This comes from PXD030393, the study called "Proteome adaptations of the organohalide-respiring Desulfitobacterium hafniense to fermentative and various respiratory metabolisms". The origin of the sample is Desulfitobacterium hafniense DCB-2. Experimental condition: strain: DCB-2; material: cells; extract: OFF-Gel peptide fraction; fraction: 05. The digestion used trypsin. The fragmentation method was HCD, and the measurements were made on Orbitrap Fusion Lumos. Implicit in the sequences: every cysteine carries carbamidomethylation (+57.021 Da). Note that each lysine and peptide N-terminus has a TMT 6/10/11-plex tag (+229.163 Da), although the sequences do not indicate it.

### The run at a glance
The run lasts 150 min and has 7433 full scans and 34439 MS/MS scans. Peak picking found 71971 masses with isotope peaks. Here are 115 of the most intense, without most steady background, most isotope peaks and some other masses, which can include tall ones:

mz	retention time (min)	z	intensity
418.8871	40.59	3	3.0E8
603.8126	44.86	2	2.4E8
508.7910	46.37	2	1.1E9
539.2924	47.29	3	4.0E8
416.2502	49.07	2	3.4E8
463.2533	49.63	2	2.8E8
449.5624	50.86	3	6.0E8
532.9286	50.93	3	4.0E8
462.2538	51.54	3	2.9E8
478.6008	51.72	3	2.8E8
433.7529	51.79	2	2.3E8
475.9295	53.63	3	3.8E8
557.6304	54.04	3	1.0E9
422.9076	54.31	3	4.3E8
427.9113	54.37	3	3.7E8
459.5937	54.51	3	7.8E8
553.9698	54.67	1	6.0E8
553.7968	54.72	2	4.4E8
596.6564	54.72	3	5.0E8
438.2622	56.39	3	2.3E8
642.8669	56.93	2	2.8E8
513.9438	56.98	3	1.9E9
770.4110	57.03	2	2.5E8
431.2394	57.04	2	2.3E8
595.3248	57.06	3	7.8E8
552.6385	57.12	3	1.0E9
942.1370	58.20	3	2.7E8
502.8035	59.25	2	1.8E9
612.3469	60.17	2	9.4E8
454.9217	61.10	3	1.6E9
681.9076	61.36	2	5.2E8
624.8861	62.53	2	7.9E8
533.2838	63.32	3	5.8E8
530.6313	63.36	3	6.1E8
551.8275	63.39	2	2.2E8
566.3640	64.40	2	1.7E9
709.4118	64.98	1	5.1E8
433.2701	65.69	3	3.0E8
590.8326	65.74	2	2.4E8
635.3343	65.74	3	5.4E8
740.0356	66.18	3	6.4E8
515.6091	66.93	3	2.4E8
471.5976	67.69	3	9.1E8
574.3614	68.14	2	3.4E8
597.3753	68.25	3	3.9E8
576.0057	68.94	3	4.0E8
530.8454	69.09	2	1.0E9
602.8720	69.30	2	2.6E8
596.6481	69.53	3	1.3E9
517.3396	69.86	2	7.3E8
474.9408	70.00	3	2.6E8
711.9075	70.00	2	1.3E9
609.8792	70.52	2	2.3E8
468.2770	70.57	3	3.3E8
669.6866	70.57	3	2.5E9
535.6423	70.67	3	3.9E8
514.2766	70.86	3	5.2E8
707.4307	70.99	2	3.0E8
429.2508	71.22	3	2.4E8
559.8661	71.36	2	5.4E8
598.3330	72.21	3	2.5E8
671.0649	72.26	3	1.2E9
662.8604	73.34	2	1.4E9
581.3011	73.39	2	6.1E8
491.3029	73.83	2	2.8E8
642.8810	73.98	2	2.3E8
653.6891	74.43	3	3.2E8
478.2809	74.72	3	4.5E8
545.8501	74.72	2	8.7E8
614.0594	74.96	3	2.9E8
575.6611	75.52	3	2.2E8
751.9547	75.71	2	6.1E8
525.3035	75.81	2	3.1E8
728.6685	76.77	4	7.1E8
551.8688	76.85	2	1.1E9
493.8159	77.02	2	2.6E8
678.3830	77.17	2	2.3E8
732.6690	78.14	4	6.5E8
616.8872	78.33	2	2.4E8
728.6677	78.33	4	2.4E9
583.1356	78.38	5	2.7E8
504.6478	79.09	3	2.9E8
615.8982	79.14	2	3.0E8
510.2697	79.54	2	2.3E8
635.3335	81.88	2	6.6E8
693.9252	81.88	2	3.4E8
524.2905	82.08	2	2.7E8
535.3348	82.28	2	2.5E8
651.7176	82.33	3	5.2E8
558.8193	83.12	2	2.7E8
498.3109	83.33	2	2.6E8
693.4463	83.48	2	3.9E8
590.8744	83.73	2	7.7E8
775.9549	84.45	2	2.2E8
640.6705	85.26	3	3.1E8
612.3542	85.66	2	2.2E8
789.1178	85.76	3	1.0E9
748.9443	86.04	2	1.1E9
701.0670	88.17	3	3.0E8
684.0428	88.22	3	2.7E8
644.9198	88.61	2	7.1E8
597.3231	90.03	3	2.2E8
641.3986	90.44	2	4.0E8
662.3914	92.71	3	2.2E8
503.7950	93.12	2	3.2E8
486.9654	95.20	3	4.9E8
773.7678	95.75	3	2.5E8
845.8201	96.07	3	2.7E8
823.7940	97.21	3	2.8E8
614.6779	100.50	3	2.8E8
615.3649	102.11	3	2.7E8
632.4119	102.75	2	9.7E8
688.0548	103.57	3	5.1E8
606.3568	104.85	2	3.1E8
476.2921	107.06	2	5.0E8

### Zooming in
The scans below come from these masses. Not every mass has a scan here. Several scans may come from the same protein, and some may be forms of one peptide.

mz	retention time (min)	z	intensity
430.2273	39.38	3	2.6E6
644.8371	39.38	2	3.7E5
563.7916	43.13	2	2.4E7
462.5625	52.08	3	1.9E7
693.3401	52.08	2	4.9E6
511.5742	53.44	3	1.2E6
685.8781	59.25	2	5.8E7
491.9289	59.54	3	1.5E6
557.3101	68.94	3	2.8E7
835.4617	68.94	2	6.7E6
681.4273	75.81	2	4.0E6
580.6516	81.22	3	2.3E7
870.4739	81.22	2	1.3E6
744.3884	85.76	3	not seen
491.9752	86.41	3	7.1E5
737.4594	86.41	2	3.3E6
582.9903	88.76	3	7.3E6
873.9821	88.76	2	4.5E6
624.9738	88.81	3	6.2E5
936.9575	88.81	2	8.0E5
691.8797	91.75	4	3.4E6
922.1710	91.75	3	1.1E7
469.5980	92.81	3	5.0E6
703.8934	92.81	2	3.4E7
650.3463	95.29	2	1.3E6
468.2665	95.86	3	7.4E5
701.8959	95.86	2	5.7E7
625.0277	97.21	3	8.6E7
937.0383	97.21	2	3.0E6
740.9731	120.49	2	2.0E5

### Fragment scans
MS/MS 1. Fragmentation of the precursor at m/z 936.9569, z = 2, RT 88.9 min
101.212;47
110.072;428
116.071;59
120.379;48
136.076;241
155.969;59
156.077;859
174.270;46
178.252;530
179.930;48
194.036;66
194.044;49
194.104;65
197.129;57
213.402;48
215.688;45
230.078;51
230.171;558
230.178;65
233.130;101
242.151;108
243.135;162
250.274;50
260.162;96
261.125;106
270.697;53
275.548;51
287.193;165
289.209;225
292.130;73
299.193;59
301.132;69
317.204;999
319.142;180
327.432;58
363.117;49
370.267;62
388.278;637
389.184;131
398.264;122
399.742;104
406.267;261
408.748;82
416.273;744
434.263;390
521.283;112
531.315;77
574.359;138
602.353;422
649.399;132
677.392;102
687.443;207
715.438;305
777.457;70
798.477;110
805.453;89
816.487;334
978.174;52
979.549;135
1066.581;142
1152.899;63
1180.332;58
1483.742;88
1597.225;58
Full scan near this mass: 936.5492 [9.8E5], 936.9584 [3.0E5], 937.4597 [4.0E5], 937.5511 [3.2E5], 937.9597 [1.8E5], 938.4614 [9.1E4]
Interpreted peaks:
156.077,y1 +H
319.142,y2 +Y
287.193,b1 +G
434.263,b2 +F
531.315,b3 +P
602.353,b4 +A
715.438,b5 +I
816.487,b6 +T
979.549,b7 +Y
1066.581,b8 +S
1483.742,b12
301.132,y2-H2O
798.477,b6-H2O
406.267,a2
574.359,a4
687.443,a5
110.072,immonium H
136.076,immonium Y
230.171,cleaved tag
Best candidate: GFPAITYSTNDSAYH, 99%
From: Extracellular solute-binding protein family 5 (Dhaf_3016, B8FZX8)

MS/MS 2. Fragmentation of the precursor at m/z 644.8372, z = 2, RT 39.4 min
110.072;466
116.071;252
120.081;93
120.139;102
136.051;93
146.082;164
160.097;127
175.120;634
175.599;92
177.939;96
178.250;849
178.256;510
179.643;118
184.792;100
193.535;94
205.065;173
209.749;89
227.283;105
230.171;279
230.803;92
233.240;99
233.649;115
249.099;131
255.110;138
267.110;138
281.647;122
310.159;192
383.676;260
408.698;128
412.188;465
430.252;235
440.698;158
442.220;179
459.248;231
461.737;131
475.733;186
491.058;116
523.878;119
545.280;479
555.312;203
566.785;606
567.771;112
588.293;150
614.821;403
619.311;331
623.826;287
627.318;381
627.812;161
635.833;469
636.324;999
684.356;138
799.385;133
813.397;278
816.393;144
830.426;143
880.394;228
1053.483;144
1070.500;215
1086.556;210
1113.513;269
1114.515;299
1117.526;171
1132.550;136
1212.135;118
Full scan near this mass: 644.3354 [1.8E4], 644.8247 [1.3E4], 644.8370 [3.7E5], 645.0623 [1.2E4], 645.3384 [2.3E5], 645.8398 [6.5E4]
Interpreted peaks:
175.120,y1 +R
459.248,y3 +HF
588.293,y4 +E
430.252,b2 +AE
545.280,b3 +D
830.426,b5 +RE
442.220,y3-NH3
684.356,b4-NH3
813.397,b5-NH3
475.733,b6-NH3++
635.833,parent-H2O++
636.324,parent-NH3++
110.072,immonium H
120.081,immonium F
230.171,cleaved tag
Best candidate: AEDREHFR, 95%
From: Carbamoyl phosphate synthase large chain (carB, B8FT10)

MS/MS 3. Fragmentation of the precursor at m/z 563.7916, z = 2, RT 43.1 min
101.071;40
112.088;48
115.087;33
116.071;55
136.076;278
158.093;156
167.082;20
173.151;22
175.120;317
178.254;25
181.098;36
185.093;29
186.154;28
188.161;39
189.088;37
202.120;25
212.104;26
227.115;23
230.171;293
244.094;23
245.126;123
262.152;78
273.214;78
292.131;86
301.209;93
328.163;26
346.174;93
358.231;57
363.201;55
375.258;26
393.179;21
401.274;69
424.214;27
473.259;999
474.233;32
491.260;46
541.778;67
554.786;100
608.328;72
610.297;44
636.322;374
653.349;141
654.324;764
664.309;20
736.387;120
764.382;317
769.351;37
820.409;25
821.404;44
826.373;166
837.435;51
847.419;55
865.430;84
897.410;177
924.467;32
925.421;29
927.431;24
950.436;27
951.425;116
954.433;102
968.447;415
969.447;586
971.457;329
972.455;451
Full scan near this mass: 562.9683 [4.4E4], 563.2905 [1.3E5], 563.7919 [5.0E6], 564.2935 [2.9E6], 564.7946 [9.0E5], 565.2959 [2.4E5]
Interpreted peaks:
175.120,y1 +R
262.152,y2 +S
363.201,y3 +T
491.260,y4 +Q
654.324,y5 +Y
769.351,y6 +D
826.373,y7 +G
301.209,b1 +A
358.231,b2 +G
473.259,b3 +D
636.322,b4 +Y
764.382,b5 +Q
865.430,b6 +T
158.093,y1-NH3
245.126,y2-NH3
346.174,y3-NH3
474.233,y4-NH3
847.419,b6-H2O
273.214,a1
608.328,a4
736.387,a5
837.435,a6
554.786,parent-H2O++
189.088,TS internal
292.131,YQ internal
393.179,YQT internal
101.071,immonium Q
112.088,immonium R-NH3
136.076,immonium Y
230.171,cleaved tag
Best candidate: AGDYQTSR, 99%
From: Extracellular solute-binding protein family 5 (Dhaf_3016, B8FZX8)

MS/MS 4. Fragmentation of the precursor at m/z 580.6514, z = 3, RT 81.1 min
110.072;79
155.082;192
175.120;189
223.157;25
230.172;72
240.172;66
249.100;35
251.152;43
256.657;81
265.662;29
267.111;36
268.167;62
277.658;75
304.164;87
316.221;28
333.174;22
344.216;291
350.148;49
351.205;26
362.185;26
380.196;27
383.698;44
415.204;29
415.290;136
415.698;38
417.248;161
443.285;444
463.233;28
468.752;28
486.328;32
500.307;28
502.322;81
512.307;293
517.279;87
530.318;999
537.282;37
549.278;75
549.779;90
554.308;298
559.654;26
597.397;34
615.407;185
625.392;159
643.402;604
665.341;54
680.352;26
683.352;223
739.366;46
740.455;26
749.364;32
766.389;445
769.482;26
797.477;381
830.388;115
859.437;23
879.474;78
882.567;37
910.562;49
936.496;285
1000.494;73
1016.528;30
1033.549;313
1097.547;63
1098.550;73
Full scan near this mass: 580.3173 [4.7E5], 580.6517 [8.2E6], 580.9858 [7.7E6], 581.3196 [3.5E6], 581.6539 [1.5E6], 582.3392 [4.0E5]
Interpreted peaks:
175.120,y1 +R
304.164,y2 +E
417.248,y3 +L
554.308,y4 +H
277.658,y4++
683.352,y5 +E
830.388,y6 +M[+15.9949]
415.698,y6++
1000.494,y8 +GI
1097.547,y9 +P
549.278,y9++
344.216,b1 +N
443.285,b2 +V
530.318,b3 +S
643.402,b4 +L
740.455,b5 +P
797.477,b6 +G
910.562,b7 +I
537.282,y4-NH3
665.341,y5-H2O
333.174,y5-H2O++
766.389,y6-CH4SO
383.698,y6-CH4SO++
879.474,y7-CH4SO
463.233,y7-H2O++
936.496,y8-CH4SO
1033.549,y9-CH4SO
517.279,y9-CH4SO++
512.307,b3-H2O
625.392,b4-H2O
316.221,a1
415.290,a2
502.322,a3
615.407,a4
769.482,a6
882.567,a7
155.082,PG internal
223.157,HL-CO internal
249.100,EH-H2O internal
251.152,HL internal
267.111,EH internal
268.167,LPG internal
362.185,EHL-H2O internal
380.196,EHL internal
415.204,PGIM[+15.9949] internal
110.072,immonium H
230.172,cleaved tag
549.779,y9++ M+1
1098.550,y9 M+1
Best candidate: NVSLPGIM[+15.9949]EHLER, 99%
From: Carbamoyl phosphate synthase large chain (carB, B8FT10)

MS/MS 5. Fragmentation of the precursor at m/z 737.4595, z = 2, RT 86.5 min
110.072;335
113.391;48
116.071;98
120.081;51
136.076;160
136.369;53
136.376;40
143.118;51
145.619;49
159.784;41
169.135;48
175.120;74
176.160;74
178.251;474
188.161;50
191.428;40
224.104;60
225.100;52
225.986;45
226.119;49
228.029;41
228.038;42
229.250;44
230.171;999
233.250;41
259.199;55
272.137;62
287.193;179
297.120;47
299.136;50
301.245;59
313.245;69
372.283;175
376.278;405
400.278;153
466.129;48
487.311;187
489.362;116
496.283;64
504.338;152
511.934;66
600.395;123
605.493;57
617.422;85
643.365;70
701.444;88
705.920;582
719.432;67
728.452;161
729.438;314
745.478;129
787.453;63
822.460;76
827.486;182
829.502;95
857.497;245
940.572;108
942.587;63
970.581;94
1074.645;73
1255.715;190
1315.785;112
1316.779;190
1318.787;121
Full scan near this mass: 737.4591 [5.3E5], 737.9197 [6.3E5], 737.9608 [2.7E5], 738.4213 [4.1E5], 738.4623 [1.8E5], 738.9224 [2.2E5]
Interpreted peaks:
376.278,y1 +K
504.338,y2 +Q
617.422,y3 +I
745.478,y4 +Q
1074.645,y7 +SLE
287.193,b1 +G
400.278,b2 +L
487.311,b3 +S
600.395,b4 +L
729.438,b5 +E
857.497,b6 +Q
970.581,b7 +I
259.199,a1
372.283,a2
701.444,a5
829.502,a6
942.587,a7
728.452,parent-H2O++
230.171,cleaved tag
Best candidate: GLSLEQIQK, 99%
From: Carbamoyl phosphate synthase large chain (carB, B8FT10)

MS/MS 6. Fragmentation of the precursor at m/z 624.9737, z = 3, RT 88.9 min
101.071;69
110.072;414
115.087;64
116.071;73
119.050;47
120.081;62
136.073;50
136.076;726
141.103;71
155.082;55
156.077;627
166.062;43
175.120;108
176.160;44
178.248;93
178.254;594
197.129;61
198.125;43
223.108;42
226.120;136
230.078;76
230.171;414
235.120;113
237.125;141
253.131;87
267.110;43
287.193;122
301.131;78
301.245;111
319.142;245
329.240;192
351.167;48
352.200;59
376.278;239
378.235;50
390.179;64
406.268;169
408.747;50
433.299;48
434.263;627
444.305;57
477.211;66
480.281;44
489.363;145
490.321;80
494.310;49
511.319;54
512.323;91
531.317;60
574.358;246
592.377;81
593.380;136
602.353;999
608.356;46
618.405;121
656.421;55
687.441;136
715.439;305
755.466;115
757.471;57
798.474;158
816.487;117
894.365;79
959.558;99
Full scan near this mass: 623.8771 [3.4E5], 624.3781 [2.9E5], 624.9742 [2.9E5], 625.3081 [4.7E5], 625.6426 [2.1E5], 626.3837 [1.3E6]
The same neutral mass as scan 1, in a different charge state and at about the same time. Recurring here: that scan's b1, b2, b3, b4, b5, b6, y1 and y2.
Interpreted peaks:
156.077,y1 +H
319.142,y2 +Y
390.179,y3 +A
477.211,y4 +S
894.365,y8
287.193,b1 +G
434.263,b2 +F
531.317,b3 +P
602.353,b4 +A
715.439,b5 +I
816.487,b6 +T
301.131,y2-H2O
798.474,b6-H2O
406.268,a2
574.358,a4
687.441,a5
230.078,ND internal
110.072,immonium H
120.081,immonium F
136.076,immonium Y
230.171,cleaved tag
Best candidate: GFPAITYSTNDSAYH, 99%
From: Extracellular solute-binding protein family 5 (Dhaf_3016, B8FZX8)

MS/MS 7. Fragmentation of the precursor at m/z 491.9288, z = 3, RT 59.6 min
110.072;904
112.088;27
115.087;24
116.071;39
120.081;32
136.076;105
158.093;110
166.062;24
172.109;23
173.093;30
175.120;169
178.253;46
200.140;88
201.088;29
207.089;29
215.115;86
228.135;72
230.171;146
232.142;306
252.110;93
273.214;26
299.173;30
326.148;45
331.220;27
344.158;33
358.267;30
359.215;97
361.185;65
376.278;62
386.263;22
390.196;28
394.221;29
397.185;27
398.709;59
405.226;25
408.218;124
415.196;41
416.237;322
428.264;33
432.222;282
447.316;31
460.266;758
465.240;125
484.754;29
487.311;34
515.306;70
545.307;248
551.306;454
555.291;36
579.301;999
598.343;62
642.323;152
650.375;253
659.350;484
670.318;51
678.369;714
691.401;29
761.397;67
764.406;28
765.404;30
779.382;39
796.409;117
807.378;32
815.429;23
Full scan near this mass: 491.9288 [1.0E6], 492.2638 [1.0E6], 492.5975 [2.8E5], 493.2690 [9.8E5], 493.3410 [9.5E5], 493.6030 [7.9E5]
Interpreted peaks:
175.120,y1 +R
232.142,y2 +G
361.185,y3 +E
432.222,y4 +A
545.307,y5 +I
659.350,y6 +N
796.409,y7 +H
398.709,y7++
359.215,b1 +E
416.237,b2 +G
579.301,b3 +Y
678.369,b4 +V
815.429,b5 +H
408.218,b5++
465.240,b6++ +N
158.093,y1-NH3
215.115,y2-NH3
344.158,y3-NH3
415.196,y4-NH3
642.323,y6-NH3
779.382,y7-NH3
390.196,y7-NH3++
331.220,a1
551.306,a3
650.375,a4
173.093,AE-CO internal
200.140,NI-CO internal
201.088,AE internal
228.135,NI internal
252.110,HN internal
299.173,NIA internal
110.072,immonium H
112.088,immonium R-NH3
136.076,immonium Y
230.171,cleaved tag
Best candidate: EGYVHNIAEGR, 99%
From: Citrate (Pro-3S)-lyase (Dhaf_0901, B8FY77)

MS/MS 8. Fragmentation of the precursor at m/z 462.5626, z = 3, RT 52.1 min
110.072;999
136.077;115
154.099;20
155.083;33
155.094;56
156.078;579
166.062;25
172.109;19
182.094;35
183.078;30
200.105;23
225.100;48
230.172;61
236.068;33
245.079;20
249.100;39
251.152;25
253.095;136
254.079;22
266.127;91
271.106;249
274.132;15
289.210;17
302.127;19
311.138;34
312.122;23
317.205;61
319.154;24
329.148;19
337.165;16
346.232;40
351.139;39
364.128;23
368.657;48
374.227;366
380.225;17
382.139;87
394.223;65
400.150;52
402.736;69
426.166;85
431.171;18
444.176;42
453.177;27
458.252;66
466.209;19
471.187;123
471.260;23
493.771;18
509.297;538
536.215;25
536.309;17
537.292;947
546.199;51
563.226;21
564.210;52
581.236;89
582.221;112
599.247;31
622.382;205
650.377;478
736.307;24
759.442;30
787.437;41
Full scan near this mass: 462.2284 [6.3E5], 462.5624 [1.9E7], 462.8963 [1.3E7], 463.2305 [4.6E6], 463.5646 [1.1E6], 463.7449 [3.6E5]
Interpreted peaks:
156.078,y1 +H
271.106,y2 +D
400.150,y3 +E
471.187,y4 +A
599.247,y5 +Q
736.307,y6 +H
368.657,y6++
317.205,b1 +S
374.227,b2 +G
537.292,b3 +Y
650.377,b4 +L
787.437,b5 +H
394.223,b5++
458.252,b6++ +Q
493.771,b7++ +A
253.095,y2-H2O
382.139,y3-H2O
453.177,y4-H2O
581.236,y5-H2O
582.221,y5-NH3
289.210,a1
346.232,a2
509.297,a3
622.382,a4
759.442,a5
172.109,QA-CO internal
200.105,QA internal
245.079,ED internal
251.152,LH internal
266.127,HQ internal
311.138,QAE-H2O internal
329.148,QAE internal
337.165,HQA internal
444.176,QAED internal
466.209,HQAE internal
110.072,immonium H
136.077,immonium Y
230.172,cleaved tag
Best candidate: SGYLHQAEDH, 99%
From: Extracellular solute-binding protein family 5 (Dhaf_3016, B8FZX8)

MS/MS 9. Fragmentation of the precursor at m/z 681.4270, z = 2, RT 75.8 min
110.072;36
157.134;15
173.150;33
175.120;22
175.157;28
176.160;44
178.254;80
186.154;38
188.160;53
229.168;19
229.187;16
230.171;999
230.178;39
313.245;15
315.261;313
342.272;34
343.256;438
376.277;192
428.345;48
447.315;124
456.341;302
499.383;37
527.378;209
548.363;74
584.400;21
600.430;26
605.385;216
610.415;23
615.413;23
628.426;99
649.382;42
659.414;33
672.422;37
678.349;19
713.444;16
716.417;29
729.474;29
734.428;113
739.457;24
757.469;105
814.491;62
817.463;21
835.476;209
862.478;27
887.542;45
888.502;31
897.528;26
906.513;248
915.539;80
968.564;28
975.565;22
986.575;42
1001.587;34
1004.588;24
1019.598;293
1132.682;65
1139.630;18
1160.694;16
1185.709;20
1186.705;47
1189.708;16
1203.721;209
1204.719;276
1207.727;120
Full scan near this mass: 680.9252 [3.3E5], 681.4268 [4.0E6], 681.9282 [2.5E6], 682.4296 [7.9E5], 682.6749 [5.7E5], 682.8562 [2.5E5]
Interpreted peaks:
376.277,y1 +K
447.315,y2 +A
548.363,y3 +T
605.385,y4 +G
734.428,y5 +E
835.476,y6 +T
906.513,y7 +A
1019.598,y8 +L
343.256,b1 +I
456.341,b2 +L
527.378,b3 +A
628.426,b4 +T
757.469,b5 +E
814.491,b6 +G
915.539,b7 +T
986.575,b8 +A
716.417,y5-H2O
817.463,y6-H2O
888.502,y7-H2O
1001.587,y8-H2O
610.415,b4-H2O
739.457,b5-H2O
897.528,b7-H2O
968.564,b8-H2O
315.261,a1
428.345,a2
499.383,a3
600.430,a4
729.474,a5
887.542,a7
672.422,parent-H2O++
230.171,cleaved tag
Best candidate: ILATEGTAK, 99%
From: Carbamoyl phosphate synthase large chain (carB, B8FT10)

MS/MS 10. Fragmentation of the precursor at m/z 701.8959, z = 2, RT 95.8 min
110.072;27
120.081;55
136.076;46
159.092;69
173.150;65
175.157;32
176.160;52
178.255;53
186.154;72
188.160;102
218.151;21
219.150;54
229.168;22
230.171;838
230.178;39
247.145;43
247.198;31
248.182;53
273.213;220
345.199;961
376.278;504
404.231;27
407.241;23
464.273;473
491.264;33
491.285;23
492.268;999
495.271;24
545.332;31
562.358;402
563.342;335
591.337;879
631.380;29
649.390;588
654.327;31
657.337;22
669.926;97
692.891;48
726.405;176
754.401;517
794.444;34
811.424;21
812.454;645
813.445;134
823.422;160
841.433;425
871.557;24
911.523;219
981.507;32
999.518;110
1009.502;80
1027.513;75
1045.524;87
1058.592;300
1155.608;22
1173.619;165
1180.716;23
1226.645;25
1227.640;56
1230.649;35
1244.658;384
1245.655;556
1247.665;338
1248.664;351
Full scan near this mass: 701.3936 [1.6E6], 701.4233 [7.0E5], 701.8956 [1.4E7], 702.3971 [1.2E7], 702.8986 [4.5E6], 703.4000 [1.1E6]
Interpreted peaks:
376.278,y1 +K
562.358,y2 +W
649.390,y3 +S
812.454,y4 +Y
911.523,y5 +V
1058.592,y6 +F
345.199,b1 +D
492.268,b2 +F
591.337,b3 +V
754.401,b4 +Y
841.433,b5 +S
1027.513,b6 +W
545.332,y2-NH3
631.380,y3-H2O
794.444,y4-H2O
823.422,b5-H2O
1009.502,b6-H2O
464.273,a2
563.342,a3
726.405,a4
999.518,a6
692.891,parent-H2O++
219.150,FV-CO internal
247.145,FV internal
120.081,immonium F
136.076,immonium Y
159.092,immonium W
230.171,cleaved tag
Best candidate: DFVYSWK, 99%
From: Extracellular solute-binding protein family 5 (Dhaf_3016, B8FZX8)

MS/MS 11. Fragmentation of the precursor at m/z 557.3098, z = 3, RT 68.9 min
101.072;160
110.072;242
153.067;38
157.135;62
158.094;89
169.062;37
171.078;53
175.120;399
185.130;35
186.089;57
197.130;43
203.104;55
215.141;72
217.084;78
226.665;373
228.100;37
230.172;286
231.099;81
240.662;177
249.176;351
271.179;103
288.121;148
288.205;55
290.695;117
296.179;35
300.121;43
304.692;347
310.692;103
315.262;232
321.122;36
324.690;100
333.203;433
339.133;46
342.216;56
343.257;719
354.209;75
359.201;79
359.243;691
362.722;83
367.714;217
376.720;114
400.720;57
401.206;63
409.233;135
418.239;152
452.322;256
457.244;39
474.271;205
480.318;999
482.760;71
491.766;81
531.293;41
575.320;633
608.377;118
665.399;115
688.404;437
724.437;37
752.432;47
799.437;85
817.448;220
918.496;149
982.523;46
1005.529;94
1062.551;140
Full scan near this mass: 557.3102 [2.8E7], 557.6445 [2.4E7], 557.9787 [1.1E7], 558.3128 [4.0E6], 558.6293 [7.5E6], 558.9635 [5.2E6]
Interpreted peaks:
175.120,y1 +R
288.205,y2 +I
359.243,y3 +A
474.271,y4 +D
575.320,y5 +T
688.404,y6 +I
817.448,y7 +E
918.496,y8 +T
1005.529,y9 +S
1062.551,y10 +G
343.257,b1 +L
480.318,b2 +H
240.662,b2++
608.377,b3 +Q
304.692,b3++
665.399,b4 +G
333.203,b4++
752.432,b5 +S
376.720,b5++
982.523,b7 +TE
491.766,b7++
158.094,y1-NH3
271.179,y2-NH3
342.216,y3-NH3
457.244,y4-NH3
799.437,y7-H2O
296.179,b3-NH3++
324.690,b4-NH3++
367.714,b5-H2O++
418.239,b6-H2O++
482.760,b7-H2O++
315.262,a1
452.322,a2
724.437,a5
157.135,AI-CO internal
185.130,AI internal
186.089,QG internal
197.130,IT-H2O internal
203.104,TE-CO internal
215.141,IT internal
217.084,TD internal
231.099,TE internal
288.121,TDA internal
401.206,ITDA internal
101.072,immonium Q
110.072,immonium H
230.172,cleaved tag
Best candidate: LHQGSTEITDAIR, 99%
From: Carbamoyl phosphate synthase large chain (carB, B8FT10)

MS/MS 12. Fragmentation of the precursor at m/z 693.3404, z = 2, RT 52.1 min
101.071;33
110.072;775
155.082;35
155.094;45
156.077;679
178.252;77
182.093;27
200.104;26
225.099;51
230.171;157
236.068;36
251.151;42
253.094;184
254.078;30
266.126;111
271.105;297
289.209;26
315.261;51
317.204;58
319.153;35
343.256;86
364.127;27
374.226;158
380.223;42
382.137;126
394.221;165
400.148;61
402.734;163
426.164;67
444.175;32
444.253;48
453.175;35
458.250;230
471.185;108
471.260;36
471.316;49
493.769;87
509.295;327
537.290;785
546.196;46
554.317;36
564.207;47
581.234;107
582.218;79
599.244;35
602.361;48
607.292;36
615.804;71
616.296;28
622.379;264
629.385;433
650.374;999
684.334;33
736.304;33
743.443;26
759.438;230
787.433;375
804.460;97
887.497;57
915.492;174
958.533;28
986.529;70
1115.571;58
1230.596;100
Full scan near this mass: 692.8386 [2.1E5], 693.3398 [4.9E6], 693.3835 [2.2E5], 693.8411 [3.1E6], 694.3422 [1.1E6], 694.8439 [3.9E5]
Same neutral mass as scan 8, at another charge and at about the same time. The peaks in common include scan 8's b6++, b7++, y1, y2, y3, y4, y5 and y6.
Interpreted peaks:
156.077,y1 +H
271.105,y2 +D
400.148,y3 +E
471.185,y4 +A
599.244,y5 +Q
736.304,y6 +H
317.204,b1 +S
374.226,b2 +G
537.290,b3 +Y
650.374,b4 +L
787.433,b5 +H
394.221,b5++
915.492,b6 +Q
458.250,b6++
986.529,b7 +A
493.769,b7++
1115.571,b8 +E
1230.596,b9 +D
615.804,b9++
253.094,y2-H2O
382.137,y3-H2O
453.175,y4-H2O
581.234,y5-H2O
582.218,y5-NH3
607.292,b9-NH3++
289.209,a1
509.295,a3
622.379,a4
759.438,a5
887.497,a6
958.533,a7
684.334,parent-H2O++
200.104,QA internal
251.151,LH internal
266.126,HQ internal
444.175,QAED internal
101.071,immonium Q
110.072,immonium H
230.171,cleaved tag
Best candidate: SGYLHQAEDH, 99%
From: Extracellular solute-binding protein family 5 (Dhaf_3016, B8FZX8)

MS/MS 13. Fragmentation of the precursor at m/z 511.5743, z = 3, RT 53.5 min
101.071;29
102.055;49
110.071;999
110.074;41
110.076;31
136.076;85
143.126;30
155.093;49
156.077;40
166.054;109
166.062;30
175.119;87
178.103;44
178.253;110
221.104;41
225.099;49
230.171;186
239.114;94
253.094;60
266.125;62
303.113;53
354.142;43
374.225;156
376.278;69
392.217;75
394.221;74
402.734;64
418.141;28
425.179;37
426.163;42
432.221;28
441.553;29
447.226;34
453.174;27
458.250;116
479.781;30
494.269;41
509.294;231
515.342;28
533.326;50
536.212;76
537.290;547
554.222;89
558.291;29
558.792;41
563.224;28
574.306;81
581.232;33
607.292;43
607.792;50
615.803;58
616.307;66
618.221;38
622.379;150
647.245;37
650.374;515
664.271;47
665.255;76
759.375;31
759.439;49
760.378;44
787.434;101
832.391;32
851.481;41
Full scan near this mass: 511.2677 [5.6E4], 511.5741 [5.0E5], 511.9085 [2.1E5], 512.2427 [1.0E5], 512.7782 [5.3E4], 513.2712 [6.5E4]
Against scan 12, the neutral mass is about 147.03 Da heavier. Recurring here: scan 12's b2, b3, b4, b5, b5++, b6++ and b9++. Moved by the same mass: scan 12's y1 to 303.113 (y2 here), y2 to 418.141 (y3 here), y4 to 618.221 (y5 here).
Interpreted peaks:
166.054,y1 +M[+15.9949]
303.113,y2 +H
418.141,y3 +D
618.221,y5 +AE
374.225,b2 +SG
537.290,b3 +Y
650.374,b4 +L
787.434,b5 +H
394.221,b5++
458.250,b6++ +Q
558.291,b8++ +AE
615.803,b9++ +D
239.114,y2-CH4SO
354.142,y3-CH4SO
554.222,y5-CH4SO
607.292,b9-NH3++
509.294,a3
622.379,a4
759.439,a5
225.099,DH-CO internal
253.094,DH internal
266.125,HQ internal
453.174,AEDH internal
101.071,immonium Q
102.055,immonium E
110.071,immonium H
136.076,immonium Y
230.171,cleaved tag
607.792,b9-NH3++ M+1
616.307,b9++ M+1
Best candidate: SGYLHQAEDHM[+15.9949], 95%
From: Extracellular solute-binding protein family 5 (Dhaf_3016, B8FZX8)

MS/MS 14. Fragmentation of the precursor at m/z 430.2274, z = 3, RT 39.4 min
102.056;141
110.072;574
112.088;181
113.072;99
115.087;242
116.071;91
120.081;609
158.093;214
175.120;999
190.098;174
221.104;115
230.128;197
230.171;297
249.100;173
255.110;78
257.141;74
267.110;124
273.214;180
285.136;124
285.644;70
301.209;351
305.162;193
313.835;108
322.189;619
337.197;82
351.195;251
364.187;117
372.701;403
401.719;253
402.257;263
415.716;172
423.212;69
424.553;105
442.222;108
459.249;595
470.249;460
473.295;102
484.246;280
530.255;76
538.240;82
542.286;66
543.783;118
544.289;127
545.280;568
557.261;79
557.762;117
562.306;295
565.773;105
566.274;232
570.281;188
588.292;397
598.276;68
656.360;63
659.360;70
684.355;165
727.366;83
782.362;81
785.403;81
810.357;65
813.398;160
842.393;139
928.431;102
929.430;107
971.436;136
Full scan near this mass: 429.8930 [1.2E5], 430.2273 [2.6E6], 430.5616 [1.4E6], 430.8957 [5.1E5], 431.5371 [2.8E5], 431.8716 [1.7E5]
Same neutral mass as scan 2, at another charge and at about the same time. Recurring here: scan 2's b3, y1, y3 and y4.
Interpreted peaks:
175.120,y1 +R
322.189,y2 +F
459.249,y3 +H
230.128,y3++
588.292,y4 +E
372.701,y5++ +R
301.209,b1 +A
545.280,b3 +ED
351.195,b4++ +R
415.716,b5++ +E
484.246,b6++ +H
158.093,y1-NH3
305.162,y2-NH3
442.222,y3-NH3
570.281,y4-H2O
285.644,y4-H2O++
727.366,y5-NH3
364.187,y5-NH3++
842.393,y6-NH3
971.436,y7-NH3
684.355,b4-NH3
813.398,b5-NH3
273.214,a1
402.257,a2
424.553,parent-NH3+++
249.100,EH-H2O internal
257.141,HF-CO internal
267.110,EH internal
285.136,HF internal
423.212,REH internal
538.240,DREH internal
102.056,immonium E
110.072,immonium H
112.088,immonium R-NH3
120.081,immonium F
230.171,cleaved tag
Best candidate: AEDREHFR, 99%
From: Carbamoyl phosphate synthase large chain (carB, B8FT10)

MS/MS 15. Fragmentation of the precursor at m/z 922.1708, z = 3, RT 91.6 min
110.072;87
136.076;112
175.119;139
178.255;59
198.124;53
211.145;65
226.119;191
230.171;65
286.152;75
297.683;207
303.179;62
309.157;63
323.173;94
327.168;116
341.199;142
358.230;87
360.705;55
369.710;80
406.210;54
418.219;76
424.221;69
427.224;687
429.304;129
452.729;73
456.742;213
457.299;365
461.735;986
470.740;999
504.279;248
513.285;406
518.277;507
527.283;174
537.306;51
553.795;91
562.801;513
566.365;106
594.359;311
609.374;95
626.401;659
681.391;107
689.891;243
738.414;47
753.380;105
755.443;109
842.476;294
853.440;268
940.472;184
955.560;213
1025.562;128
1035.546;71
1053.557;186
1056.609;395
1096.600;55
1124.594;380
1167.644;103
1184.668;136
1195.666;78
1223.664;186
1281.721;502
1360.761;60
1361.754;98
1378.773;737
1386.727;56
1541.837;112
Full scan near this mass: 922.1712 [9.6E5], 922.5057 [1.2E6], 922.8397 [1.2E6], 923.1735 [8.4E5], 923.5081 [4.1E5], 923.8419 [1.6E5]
Interpreted peaks:
175.119,y1 +R
303.179,y2 +Q
626.401,y5 +PLI
755.443,y6 +E
842.476,y7 +S
955.560,y8 +L
1056.609,y9 +T
1184.668,y10 +Q
1281.721,y11 +P
1378.773,y12 +P
689.891,y12++
1541.837,y13 +Y
358.230,b2 +AG
457.299,b3 +V
594.359,b4 +H
297.683,b4++
681.391,b5 +S
341.199,b5++
738.414,b6 +G
369.710,b6++
853.440,b7 +D
427.224,b7++
940.472,b8 +S
470.740,b8++
1053.557,b9 +I
527.283,b9++
1124.594,b10 +A
562.801,b10++
1223.664,b11 +V
1386.727,b12 +Y
286.152,y2-NH3
609.374,y5-NH3
1167.644,y10-NH3
1360.761,y12-H2O
1361.754,y12-NH3
360.705,b6-H2O++
418.219,b7-H2O++
461.735,b8-H2O++
1035.546,b9-H2O
518.277,b9-H2O++
553.795,b10-H2O++
429.304,a3
566.365,a4
1025.562,a9
1096.600,a10
1195.666,a11
198.124,PQ-CO internal
211.145,PL internal
226.119,PQ internal
309.157,PQT-H2O internal
323.173,PPQ internal
327.168,PQT internal
424.221,PPQT internal
537.306,PPQTL internal
110.072,immonium H
136.076,immonium Y
230.171,cleaved tag
Best candidate: AGVHSGDSIAVYPPQTLSEPLIQR, 99%
From: Carbamoyl phosphate synthase large chain (carB, B8FT10)

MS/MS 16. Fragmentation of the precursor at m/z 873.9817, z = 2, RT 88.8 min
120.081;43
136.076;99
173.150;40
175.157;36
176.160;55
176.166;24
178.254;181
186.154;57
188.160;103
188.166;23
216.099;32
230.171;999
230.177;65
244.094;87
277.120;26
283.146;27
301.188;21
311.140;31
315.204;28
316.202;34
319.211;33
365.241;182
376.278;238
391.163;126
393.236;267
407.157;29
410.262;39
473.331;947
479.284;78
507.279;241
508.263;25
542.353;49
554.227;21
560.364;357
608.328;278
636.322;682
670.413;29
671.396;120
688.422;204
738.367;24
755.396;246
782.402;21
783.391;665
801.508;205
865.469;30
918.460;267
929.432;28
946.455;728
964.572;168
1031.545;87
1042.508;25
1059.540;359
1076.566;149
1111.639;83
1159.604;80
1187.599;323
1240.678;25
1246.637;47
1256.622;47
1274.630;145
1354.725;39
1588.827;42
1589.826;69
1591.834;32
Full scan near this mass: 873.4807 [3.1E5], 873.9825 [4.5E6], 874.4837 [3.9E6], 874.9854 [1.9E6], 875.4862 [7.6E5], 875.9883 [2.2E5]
Interpreted peaks:
376.278,y1 +K
473.331,y2 +P
560.364,y3 +S
688.422,y4 +Q
801.508,y5 +L
964.572,y6 +Y
1111.639,y7 +F
1240.678,y8 +E
1354.725,y9 +N
393.236,b1 +Y
507.279,b2 +N
636.322,b3 +E
783.391,b4 +F
946.455,b5 +Y
1059.540,b6 +L
1187.599,b7 +Q
1274.630,b8 +S
542.353,y3-H2O
670.413,y4-H2O
671.396,y4-NH3
929.432,b5-NH3
1042.508,b6-NH3
1256.622,b8-H2O
365.241,a1
479.284,a2
608.328,a3
755.396,a4
918.460,a5
1031.545,a6
1159.604,a7
1246.637,a8
865.469,parent-NH3++
216.099,QS internal
244.094,NE internal
277.120,EF internal
283.146,FY-CO internal
311.140,FY internal
391.163,NEF internal
554.227,NEFY internal
120.081,immonium F
136.076,immonium Y
230.171,cleaved tag
Best candidate: YNEFYLQSPK, 99%
From: Extracellular solute-binding protein family 5 (Dhaf_3016, B8FZX8)

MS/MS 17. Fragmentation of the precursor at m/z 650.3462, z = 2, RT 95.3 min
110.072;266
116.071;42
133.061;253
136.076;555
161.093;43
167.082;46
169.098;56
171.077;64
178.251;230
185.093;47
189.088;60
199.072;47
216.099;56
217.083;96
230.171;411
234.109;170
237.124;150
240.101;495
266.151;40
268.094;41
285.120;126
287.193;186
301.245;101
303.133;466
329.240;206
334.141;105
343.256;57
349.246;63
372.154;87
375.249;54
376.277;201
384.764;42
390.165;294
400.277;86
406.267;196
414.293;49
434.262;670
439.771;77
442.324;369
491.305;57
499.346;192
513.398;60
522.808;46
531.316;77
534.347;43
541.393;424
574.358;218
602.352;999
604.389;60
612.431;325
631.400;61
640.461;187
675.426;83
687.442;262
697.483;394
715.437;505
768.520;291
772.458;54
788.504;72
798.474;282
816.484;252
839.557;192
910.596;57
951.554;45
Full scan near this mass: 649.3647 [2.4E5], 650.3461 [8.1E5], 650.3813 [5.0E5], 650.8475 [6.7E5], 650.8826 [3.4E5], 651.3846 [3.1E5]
Against scan 1, this peptide measures about 573.22 Da lighter. Shared peaks include that scan's b1, b2, b3, b4, b5 and b6.
Interpreted peaks:
133.061,y1 +N
234.109,y2 +T
287.193,b1 +G
434.262,b2 +F
531.316,b3 +P
602.352,b4 +A
715.437,b5 +I
816.484,b6 +T
216.099,y2-H2O
217.083,y2-NH3
303.133,y3-H2O
798.474,b6-H2O
406.267,a2
574.358,a4
687.442,a5
161.093,ST-CO internal
169.098,PA internal
171.077,ST-H2O internal
189.088,ST internal
136.076,immonium Y
230.171,cleaved tag
Best candidate: GFPAITYSTN, 99%
From: Extracellular solute-binding protein family 5 (Dhaf_3016, B8FZX8)

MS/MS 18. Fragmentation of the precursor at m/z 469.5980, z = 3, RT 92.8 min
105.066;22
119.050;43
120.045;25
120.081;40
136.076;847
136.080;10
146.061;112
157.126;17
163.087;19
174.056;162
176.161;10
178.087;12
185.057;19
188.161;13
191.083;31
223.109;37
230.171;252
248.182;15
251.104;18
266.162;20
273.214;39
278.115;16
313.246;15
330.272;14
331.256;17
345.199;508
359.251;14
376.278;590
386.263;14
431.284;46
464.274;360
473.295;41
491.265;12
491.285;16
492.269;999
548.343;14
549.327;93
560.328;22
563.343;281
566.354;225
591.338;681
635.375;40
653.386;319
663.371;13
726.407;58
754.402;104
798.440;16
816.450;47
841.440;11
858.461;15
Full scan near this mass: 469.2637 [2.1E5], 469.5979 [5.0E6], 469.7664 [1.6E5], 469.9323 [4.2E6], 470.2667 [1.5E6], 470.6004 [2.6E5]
Compared with scan 10, the neutral mass is about 3.99 Da heavier. The peaks in common include that scan's b1, b2, b3, b4, b5 and y1. Moved by the same mass: scan 10's y2 to 566.354, y3 to 653.386, y4 to 816.450.
Interpreted peaks:
376.278,y1 +K
566.354,y2 +W[+3.9949]
653.386,y3 +S
816.450,y4 +Y
345.199,b1 +D
492.269,b2 +F
591.338,b3 +V
754.402,b4 +Y
841.440,b5 +S
359.251,y1-NH3
548.343,y2-H2O
549.327,y2-NH3
635.375,y3-H2O
798.440,y4-H2O
464.274,a2
563.343,a3
726.407,a4
223.109,YS-CO internal
251.104,YS internal
278.115,SW[+3.9949] internal
120.081,immonium F
136.076,immonium Y
230.171,cleaved tag
Best candidate: DFVYSW[+3.9949]K, 90%
From: Extracellular solute-binding protein family 5 (Dhaf_3016, B8FZX8)

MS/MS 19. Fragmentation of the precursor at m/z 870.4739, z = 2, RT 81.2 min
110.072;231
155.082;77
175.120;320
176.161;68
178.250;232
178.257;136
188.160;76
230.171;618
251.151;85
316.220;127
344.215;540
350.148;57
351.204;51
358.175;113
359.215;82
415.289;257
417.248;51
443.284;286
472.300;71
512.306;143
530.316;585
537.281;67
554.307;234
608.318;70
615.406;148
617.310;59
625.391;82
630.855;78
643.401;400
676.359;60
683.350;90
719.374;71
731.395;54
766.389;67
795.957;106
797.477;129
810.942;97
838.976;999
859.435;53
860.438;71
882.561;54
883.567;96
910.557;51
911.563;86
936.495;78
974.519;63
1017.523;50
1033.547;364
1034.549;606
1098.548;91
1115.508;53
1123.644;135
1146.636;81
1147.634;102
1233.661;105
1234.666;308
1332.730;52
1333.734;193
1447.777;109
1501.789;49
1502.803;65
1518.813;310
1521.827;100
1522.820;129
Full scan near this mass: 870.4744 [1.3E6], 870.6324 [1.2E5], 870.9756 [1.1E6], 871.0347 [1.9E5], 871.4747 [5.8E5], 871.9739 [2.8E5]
Same neutral mass as scan 4, in a different charge state and at about the same time. The peaks in common include that scan's b3, b4, b6, b7, y1, y3, y4 and y5.
Interpreted peaks:
175.120,y1 +R
417.248,y3 +LE
554.307,y4 +H
683.350,y5 +E
344.215,b1 +N
443.284,b2 +V
530.316,b3 +S
643.401,b4 +L
797.477,b6 +PG
910.557,b7 +I
537.281,y4-NH3
766.389,y6-CH4SO
936.495,y8-CH4SO
1033.547,y9-CH4SO
1146.636,y10-CH4SO
1233.661,y11-CH4SO
1332.730,y12-CH4SO
512.306,b3-H2O
625.391,b4-H2O
316.220,a1
415.289,a2
615.406,a4
882.561,a7
110.072,immonium H
230.171,cleaved tag
1147.634,y10-CH4SO M+1
Best candidate: NVSLPGIM[+15.9949]EHLER, 99%
From: Carbamoyl phosphate synthase large chain (carB, B8FT10)

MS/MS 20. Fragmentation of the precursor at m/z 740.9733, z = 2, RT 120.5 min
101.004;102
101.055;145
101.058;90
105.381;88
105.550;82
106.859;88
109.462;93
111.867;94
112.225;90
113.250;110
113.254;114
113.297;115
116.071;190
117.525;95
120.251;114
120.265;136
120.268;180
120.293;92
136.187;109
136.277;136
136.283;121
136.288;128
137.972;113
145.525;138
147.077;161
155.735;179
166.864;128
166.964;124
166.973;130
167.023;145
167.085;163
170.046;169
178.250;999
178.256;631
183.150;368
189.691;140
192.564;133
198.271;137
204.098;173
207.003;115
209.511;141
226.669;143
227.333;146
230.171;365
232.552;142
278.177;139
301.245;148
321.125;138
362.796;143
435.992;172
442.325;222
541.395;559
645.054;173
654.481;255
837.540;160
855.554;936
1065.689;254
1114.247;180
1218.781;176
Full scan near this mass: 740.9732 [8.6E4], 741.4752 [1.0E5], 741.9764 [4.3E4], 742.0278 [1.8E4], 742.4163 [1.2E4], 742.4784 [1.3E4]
Interpreted peaks:
147.077,y1 +Q
204.098,y2 +G
442.325,b2 +VL
541.395,b3 +V
654.481,b4 +I
855.554,b7 +GSG
1065.689,b9 +PI
837.540,b7-H2O
301.245,a1
230.171,cleaved tag
Best candidate: VLVIGSGPIVIGQ, 99%
From: Carbamoyl phosphate synthase large chain (carB, B8FT10)

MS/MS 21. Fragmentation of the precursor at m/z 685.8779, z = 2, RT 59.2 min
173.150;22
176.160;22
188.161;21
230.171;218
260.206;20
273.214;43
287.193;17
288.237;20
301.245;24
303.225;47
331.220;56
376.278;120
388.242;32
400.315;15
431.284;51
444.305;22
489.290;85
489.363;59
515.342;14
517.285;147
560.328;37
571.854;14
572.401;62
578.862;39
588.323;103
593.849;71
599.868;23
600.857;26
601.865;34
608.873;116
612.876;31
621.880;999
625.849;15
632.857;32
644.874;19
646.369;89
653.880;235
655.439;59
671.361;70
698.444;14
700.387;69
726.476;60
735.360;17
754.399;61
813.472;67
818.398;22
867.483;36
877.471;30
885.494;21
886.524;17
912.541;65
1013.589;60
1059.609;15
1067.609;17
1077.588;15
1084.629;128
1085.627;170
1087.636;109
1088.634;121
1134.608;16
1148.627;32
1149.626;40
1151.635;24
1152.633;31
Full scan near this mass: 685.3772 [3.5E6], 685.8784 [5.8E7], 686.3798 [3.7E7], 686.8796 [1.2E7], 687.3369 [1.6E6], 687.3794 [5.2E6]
Interpreted peaks:
376.278,y1 +K
489.363,y2 +I
331.220,b1 +T
388.242,b2 +G
517.285,b3 +E
588.323,b4 +A
735.360,b5 +M[+15.9949]
572.401,y3-CH4SO
671.361,b5-CH4SO
818.398,b6-CH4SO
303.225,a1
489.290,a3
560.328,a4
653.880,parent-CH4SO++
230.171,cleaved tag
Best candidate: TGEAM[+15.9949]M[+15.9949]IK, 99%
From: Extracellular solute-binding protein family 5 (Dhaf_3016, B8FZX8)

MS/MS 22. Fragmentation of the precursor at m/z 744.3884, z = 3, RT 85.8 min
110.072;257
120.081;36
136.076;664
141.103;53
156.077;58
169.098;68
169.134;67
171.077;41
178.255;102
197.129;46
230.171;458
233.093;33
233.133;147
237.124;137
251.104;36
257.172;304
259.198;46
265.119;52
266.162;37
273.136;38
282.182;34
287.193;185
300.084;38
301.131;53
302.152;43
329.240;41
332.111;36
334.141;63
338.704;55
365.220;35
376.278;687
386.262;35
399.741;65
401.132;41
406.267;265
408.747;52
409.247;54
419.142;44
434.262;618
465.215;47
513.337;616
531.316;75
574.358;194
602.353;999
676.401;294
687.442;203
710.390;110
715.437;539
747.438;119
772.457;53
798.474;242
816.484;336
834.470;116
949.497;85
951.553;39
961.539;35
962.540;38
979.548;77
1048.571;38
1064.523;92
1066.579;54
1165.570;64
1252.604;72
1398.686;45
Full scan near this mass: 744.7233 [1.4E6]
Relative to scan 6, the neutral mass is about 358.24 Da heavier. The peaks in common include that scan's b1, b2, b3, b4, b5 and b6. Moved by the same mass: that scan's y8 to 1252.604 (y9 here).
Interpreted peaks:
376.278,y1 +K
513.337,y2 +H
257.172,y2++
676.401,y3 +Y
338.704,y3++
747.438,y4 +A
834.470,y5 +S
949.497,y6 +D
1064.523,y7 +N[+0.9840]
1165.570,y8 +T
1252.604,y9 +S
287.193,b1 +G
434.262,b2 +F
531.316,b3 +P
602.353,b4 +A
715.437,b5 +I
816.484,b6 +T
979.548,b7 +Y
1066.579,b8 +S
798.474,b6-H2O
961.539,b7-H2O
1048.571,b8-H2O
259.198,a1
406.267,a2
574.358,a4
687.442,a5
951.553,a7
141.103,PA-CO internal
169.098,PA internal
233.093,YS-H2O internal
237.124,TY-CO internal
251.104,YS internal
265.119,TY internal
273.136,YH-CO internal
282.182,PAI internal
301.131,YH internal
332.111,TN[+0.9840]D internal
419.142,STN[+0.9840]D internal
110.072,immonium H
120.081,immonium F
136.076,immonium Y
230.171,cleaved tag
962.540,b7-H2O M+1
Best candidate: GFPAITYSTN[+0.9840]DSAYHK, 99%
From: Extracellular solute-binding protein family 5 (Dhaf_3016, B8FZX8)

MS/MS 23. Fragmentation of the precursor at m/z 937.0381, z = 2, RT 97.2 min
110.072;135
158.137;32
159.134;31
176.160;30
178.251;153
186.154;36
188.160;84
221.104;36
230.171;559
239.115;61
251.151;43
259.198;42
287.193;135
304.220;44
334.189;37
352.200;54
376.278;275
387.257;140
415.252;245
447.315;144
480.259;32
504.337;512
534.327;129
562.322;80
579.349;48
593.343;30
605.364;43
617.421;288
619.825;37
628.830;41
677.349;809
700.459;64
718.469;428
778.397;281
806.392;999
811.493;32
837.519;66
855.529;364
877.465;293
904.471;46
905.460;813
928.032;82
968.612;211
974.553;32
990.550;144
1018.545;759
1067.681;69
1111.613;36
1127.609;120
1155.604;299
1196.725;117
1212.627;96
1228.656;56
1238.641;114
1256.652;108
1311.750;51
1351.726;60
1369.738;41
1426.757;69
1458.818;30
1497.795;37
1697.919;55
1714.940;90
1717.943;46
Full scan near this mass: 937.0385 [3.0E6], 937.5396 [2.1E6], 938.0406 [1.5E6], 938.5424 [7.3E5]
Interpreted peaks:
376.278,y1 +K
447.315,y2 +A
504.337,y3 +G
617.421,y4 +I
718.469,y5 +T
855.529,y6 +H
968.612,y7 +L
1067.681,y8 +V
1196.725,y9 +E
1311.750,y10 +D
1458.818,y11 +F
287.193,b1 +G
415.252,b2 +Q
562.322,b3 +F
677.349,b4 +D
806.392,b5 +E
905.460,b6 +V
1018.545,b7 +L
1155.604,b8 +H
1256.652,b9 +T
628.830,b9++
1369.738,b10 +I
1426.757,b11 +G
1497.795,b12 +A
700.459,y5-H2O
837.519,y6-H2O
1238.641,b9-H2O
619.825,b9-H2O++
1351.726,b10-H2O
259.198,a1
387.257,a2
534.327,a3
778.397,a5
877.465,a6
990.550,a7
1127.609,a8
1228.656,a9
928.032,parent-H2O++
221.104,HT-H2O internal
239.115,HT internal
251.151,LH internal
334.189,LHT-H2O internal
352.200,LHT internal
110.072,immonium H
230.171,cleaved tag
Best candidate: GQFDEVLHTIGAK, 99%
From: Carbamoyl phosphate synthase large chain (carB, B8FT10)

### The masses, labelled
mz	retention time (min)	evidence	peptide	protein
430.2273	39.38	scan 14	AEDREHFR	carB
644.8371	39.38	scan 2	AEDREHFR	carB
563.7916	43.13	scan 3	AGDYQTSR	Extracellular solute-binding protein family 5 (B8FZX8)
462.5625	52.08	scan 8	SGYLHQAEDH	Extracellular solute-binding protein family 5 (B8FZX8)
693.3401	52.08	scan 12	SGYLHQAEDH	Extracellular solute-binding protein family 5 (B8FZX8)
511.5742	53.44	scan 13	SGYLHQAEDHM[+15.9949]	Extracellular solute-binding protein family 5 (B8FZX8)
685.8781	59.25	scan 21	TGEAM[+15.9949]M[+15.9949]IK	Extracellular solute-binding protein family 5 (B8FZX8)
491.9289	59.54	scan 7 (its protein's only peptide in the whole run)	EGYVHNIAEGR	Citrate (Pro-3S)-lyase (B8FY77) (rests on one peptide)
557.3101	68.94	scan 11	LHQGSTEITDAIR	carB
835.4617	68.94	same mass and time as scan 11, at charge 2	LHQGSTEITDAIR	carB
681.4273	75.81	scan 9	ILATEGTAK	carB
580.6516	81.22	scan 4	NVSLPGIM[+15.9949]EHLER	carB
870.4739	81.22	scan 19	NVSLPGIM[+15.9949]EHLER	carB
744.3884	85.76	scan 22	GFPAITYSTN[+0.9840]DSAYHK	Extracellular solute-binding protein family 5 (B8FZX8)
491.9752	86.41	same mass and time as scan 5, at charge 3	GLSLEQIQK	carB
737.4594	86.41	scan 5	GLSLEQIQK	carB
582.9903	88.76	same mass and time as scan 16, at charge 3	YNEFYLQSPK	Extracellular solute-binding protein family 5 (B8FZX8)
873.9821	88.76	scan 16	YNEFYLQSPK	Extracellular solute-binding protein family 5 (B8FZX8)
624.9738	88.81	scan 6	GFPAITYSTNDSAYH	Extracellular solute-binding protein family 5 (B8FZX8)
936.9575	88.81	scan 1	GFPAITYSTNDSAYH	Extracellular solute-binding protein family 5 (B8FZX8)
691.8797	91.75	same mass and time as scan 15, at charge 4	AGVHSGDSIAVYPPQTLSEPLIQR	carB
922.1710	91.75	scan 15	AGVHSGDSIAVYPPQTLSEPLIQR	carB
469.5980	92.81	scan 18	DFVYSW[+3.9949]K	Extracellular solute-binding protein family 5 (B8FZX8)
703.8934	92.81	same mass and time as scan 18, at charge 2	DFVYSW[+3.9949]K	Extracellular solute-binding protein family 5 (B8FZX8)
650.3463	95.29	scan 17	GFPAITYSTN	Extracellular solute-binding protein family 5 (B8FZX8)
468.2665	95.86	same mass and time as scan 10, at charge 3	DFVYSWK	Extracellular solute-binding protein family 5 (B8FZX8)
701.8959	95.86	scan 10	DFVYSWK	Extracellular solute-binding protein family 5 (B8FZX8)
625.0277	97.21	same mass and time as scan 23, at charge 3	GQFDEVLHTIGAK	carB
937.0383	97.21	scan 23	GQFDEVLHTIGAK	carB
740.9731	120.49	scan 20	VLVIGSGPIVIGQ	carB

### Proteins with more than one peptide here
- Scans 1, 3, 6, 8, 10, 12, 13, 16, 17, 18, 21 and 22: 9 peptides of Extracellular solute-binding protein family 5 (Dhaf_3016, B8FZX8). These scans cover residues 118-124, 262-269, 388-403, 436-443, 493-503 and 515-524 of its 545 residues.
- Scans 2, 4, 5, 9, 11, 14, 15, 19, 20 and 23: 8 peptides of Carbamoyl phosphate synthase large chain (carB, B8FT10). These scans cover residues 16-28, 132-139, 448-456, 674-686, 769-805, 970-978 and 993-1005 of its 1065 residues.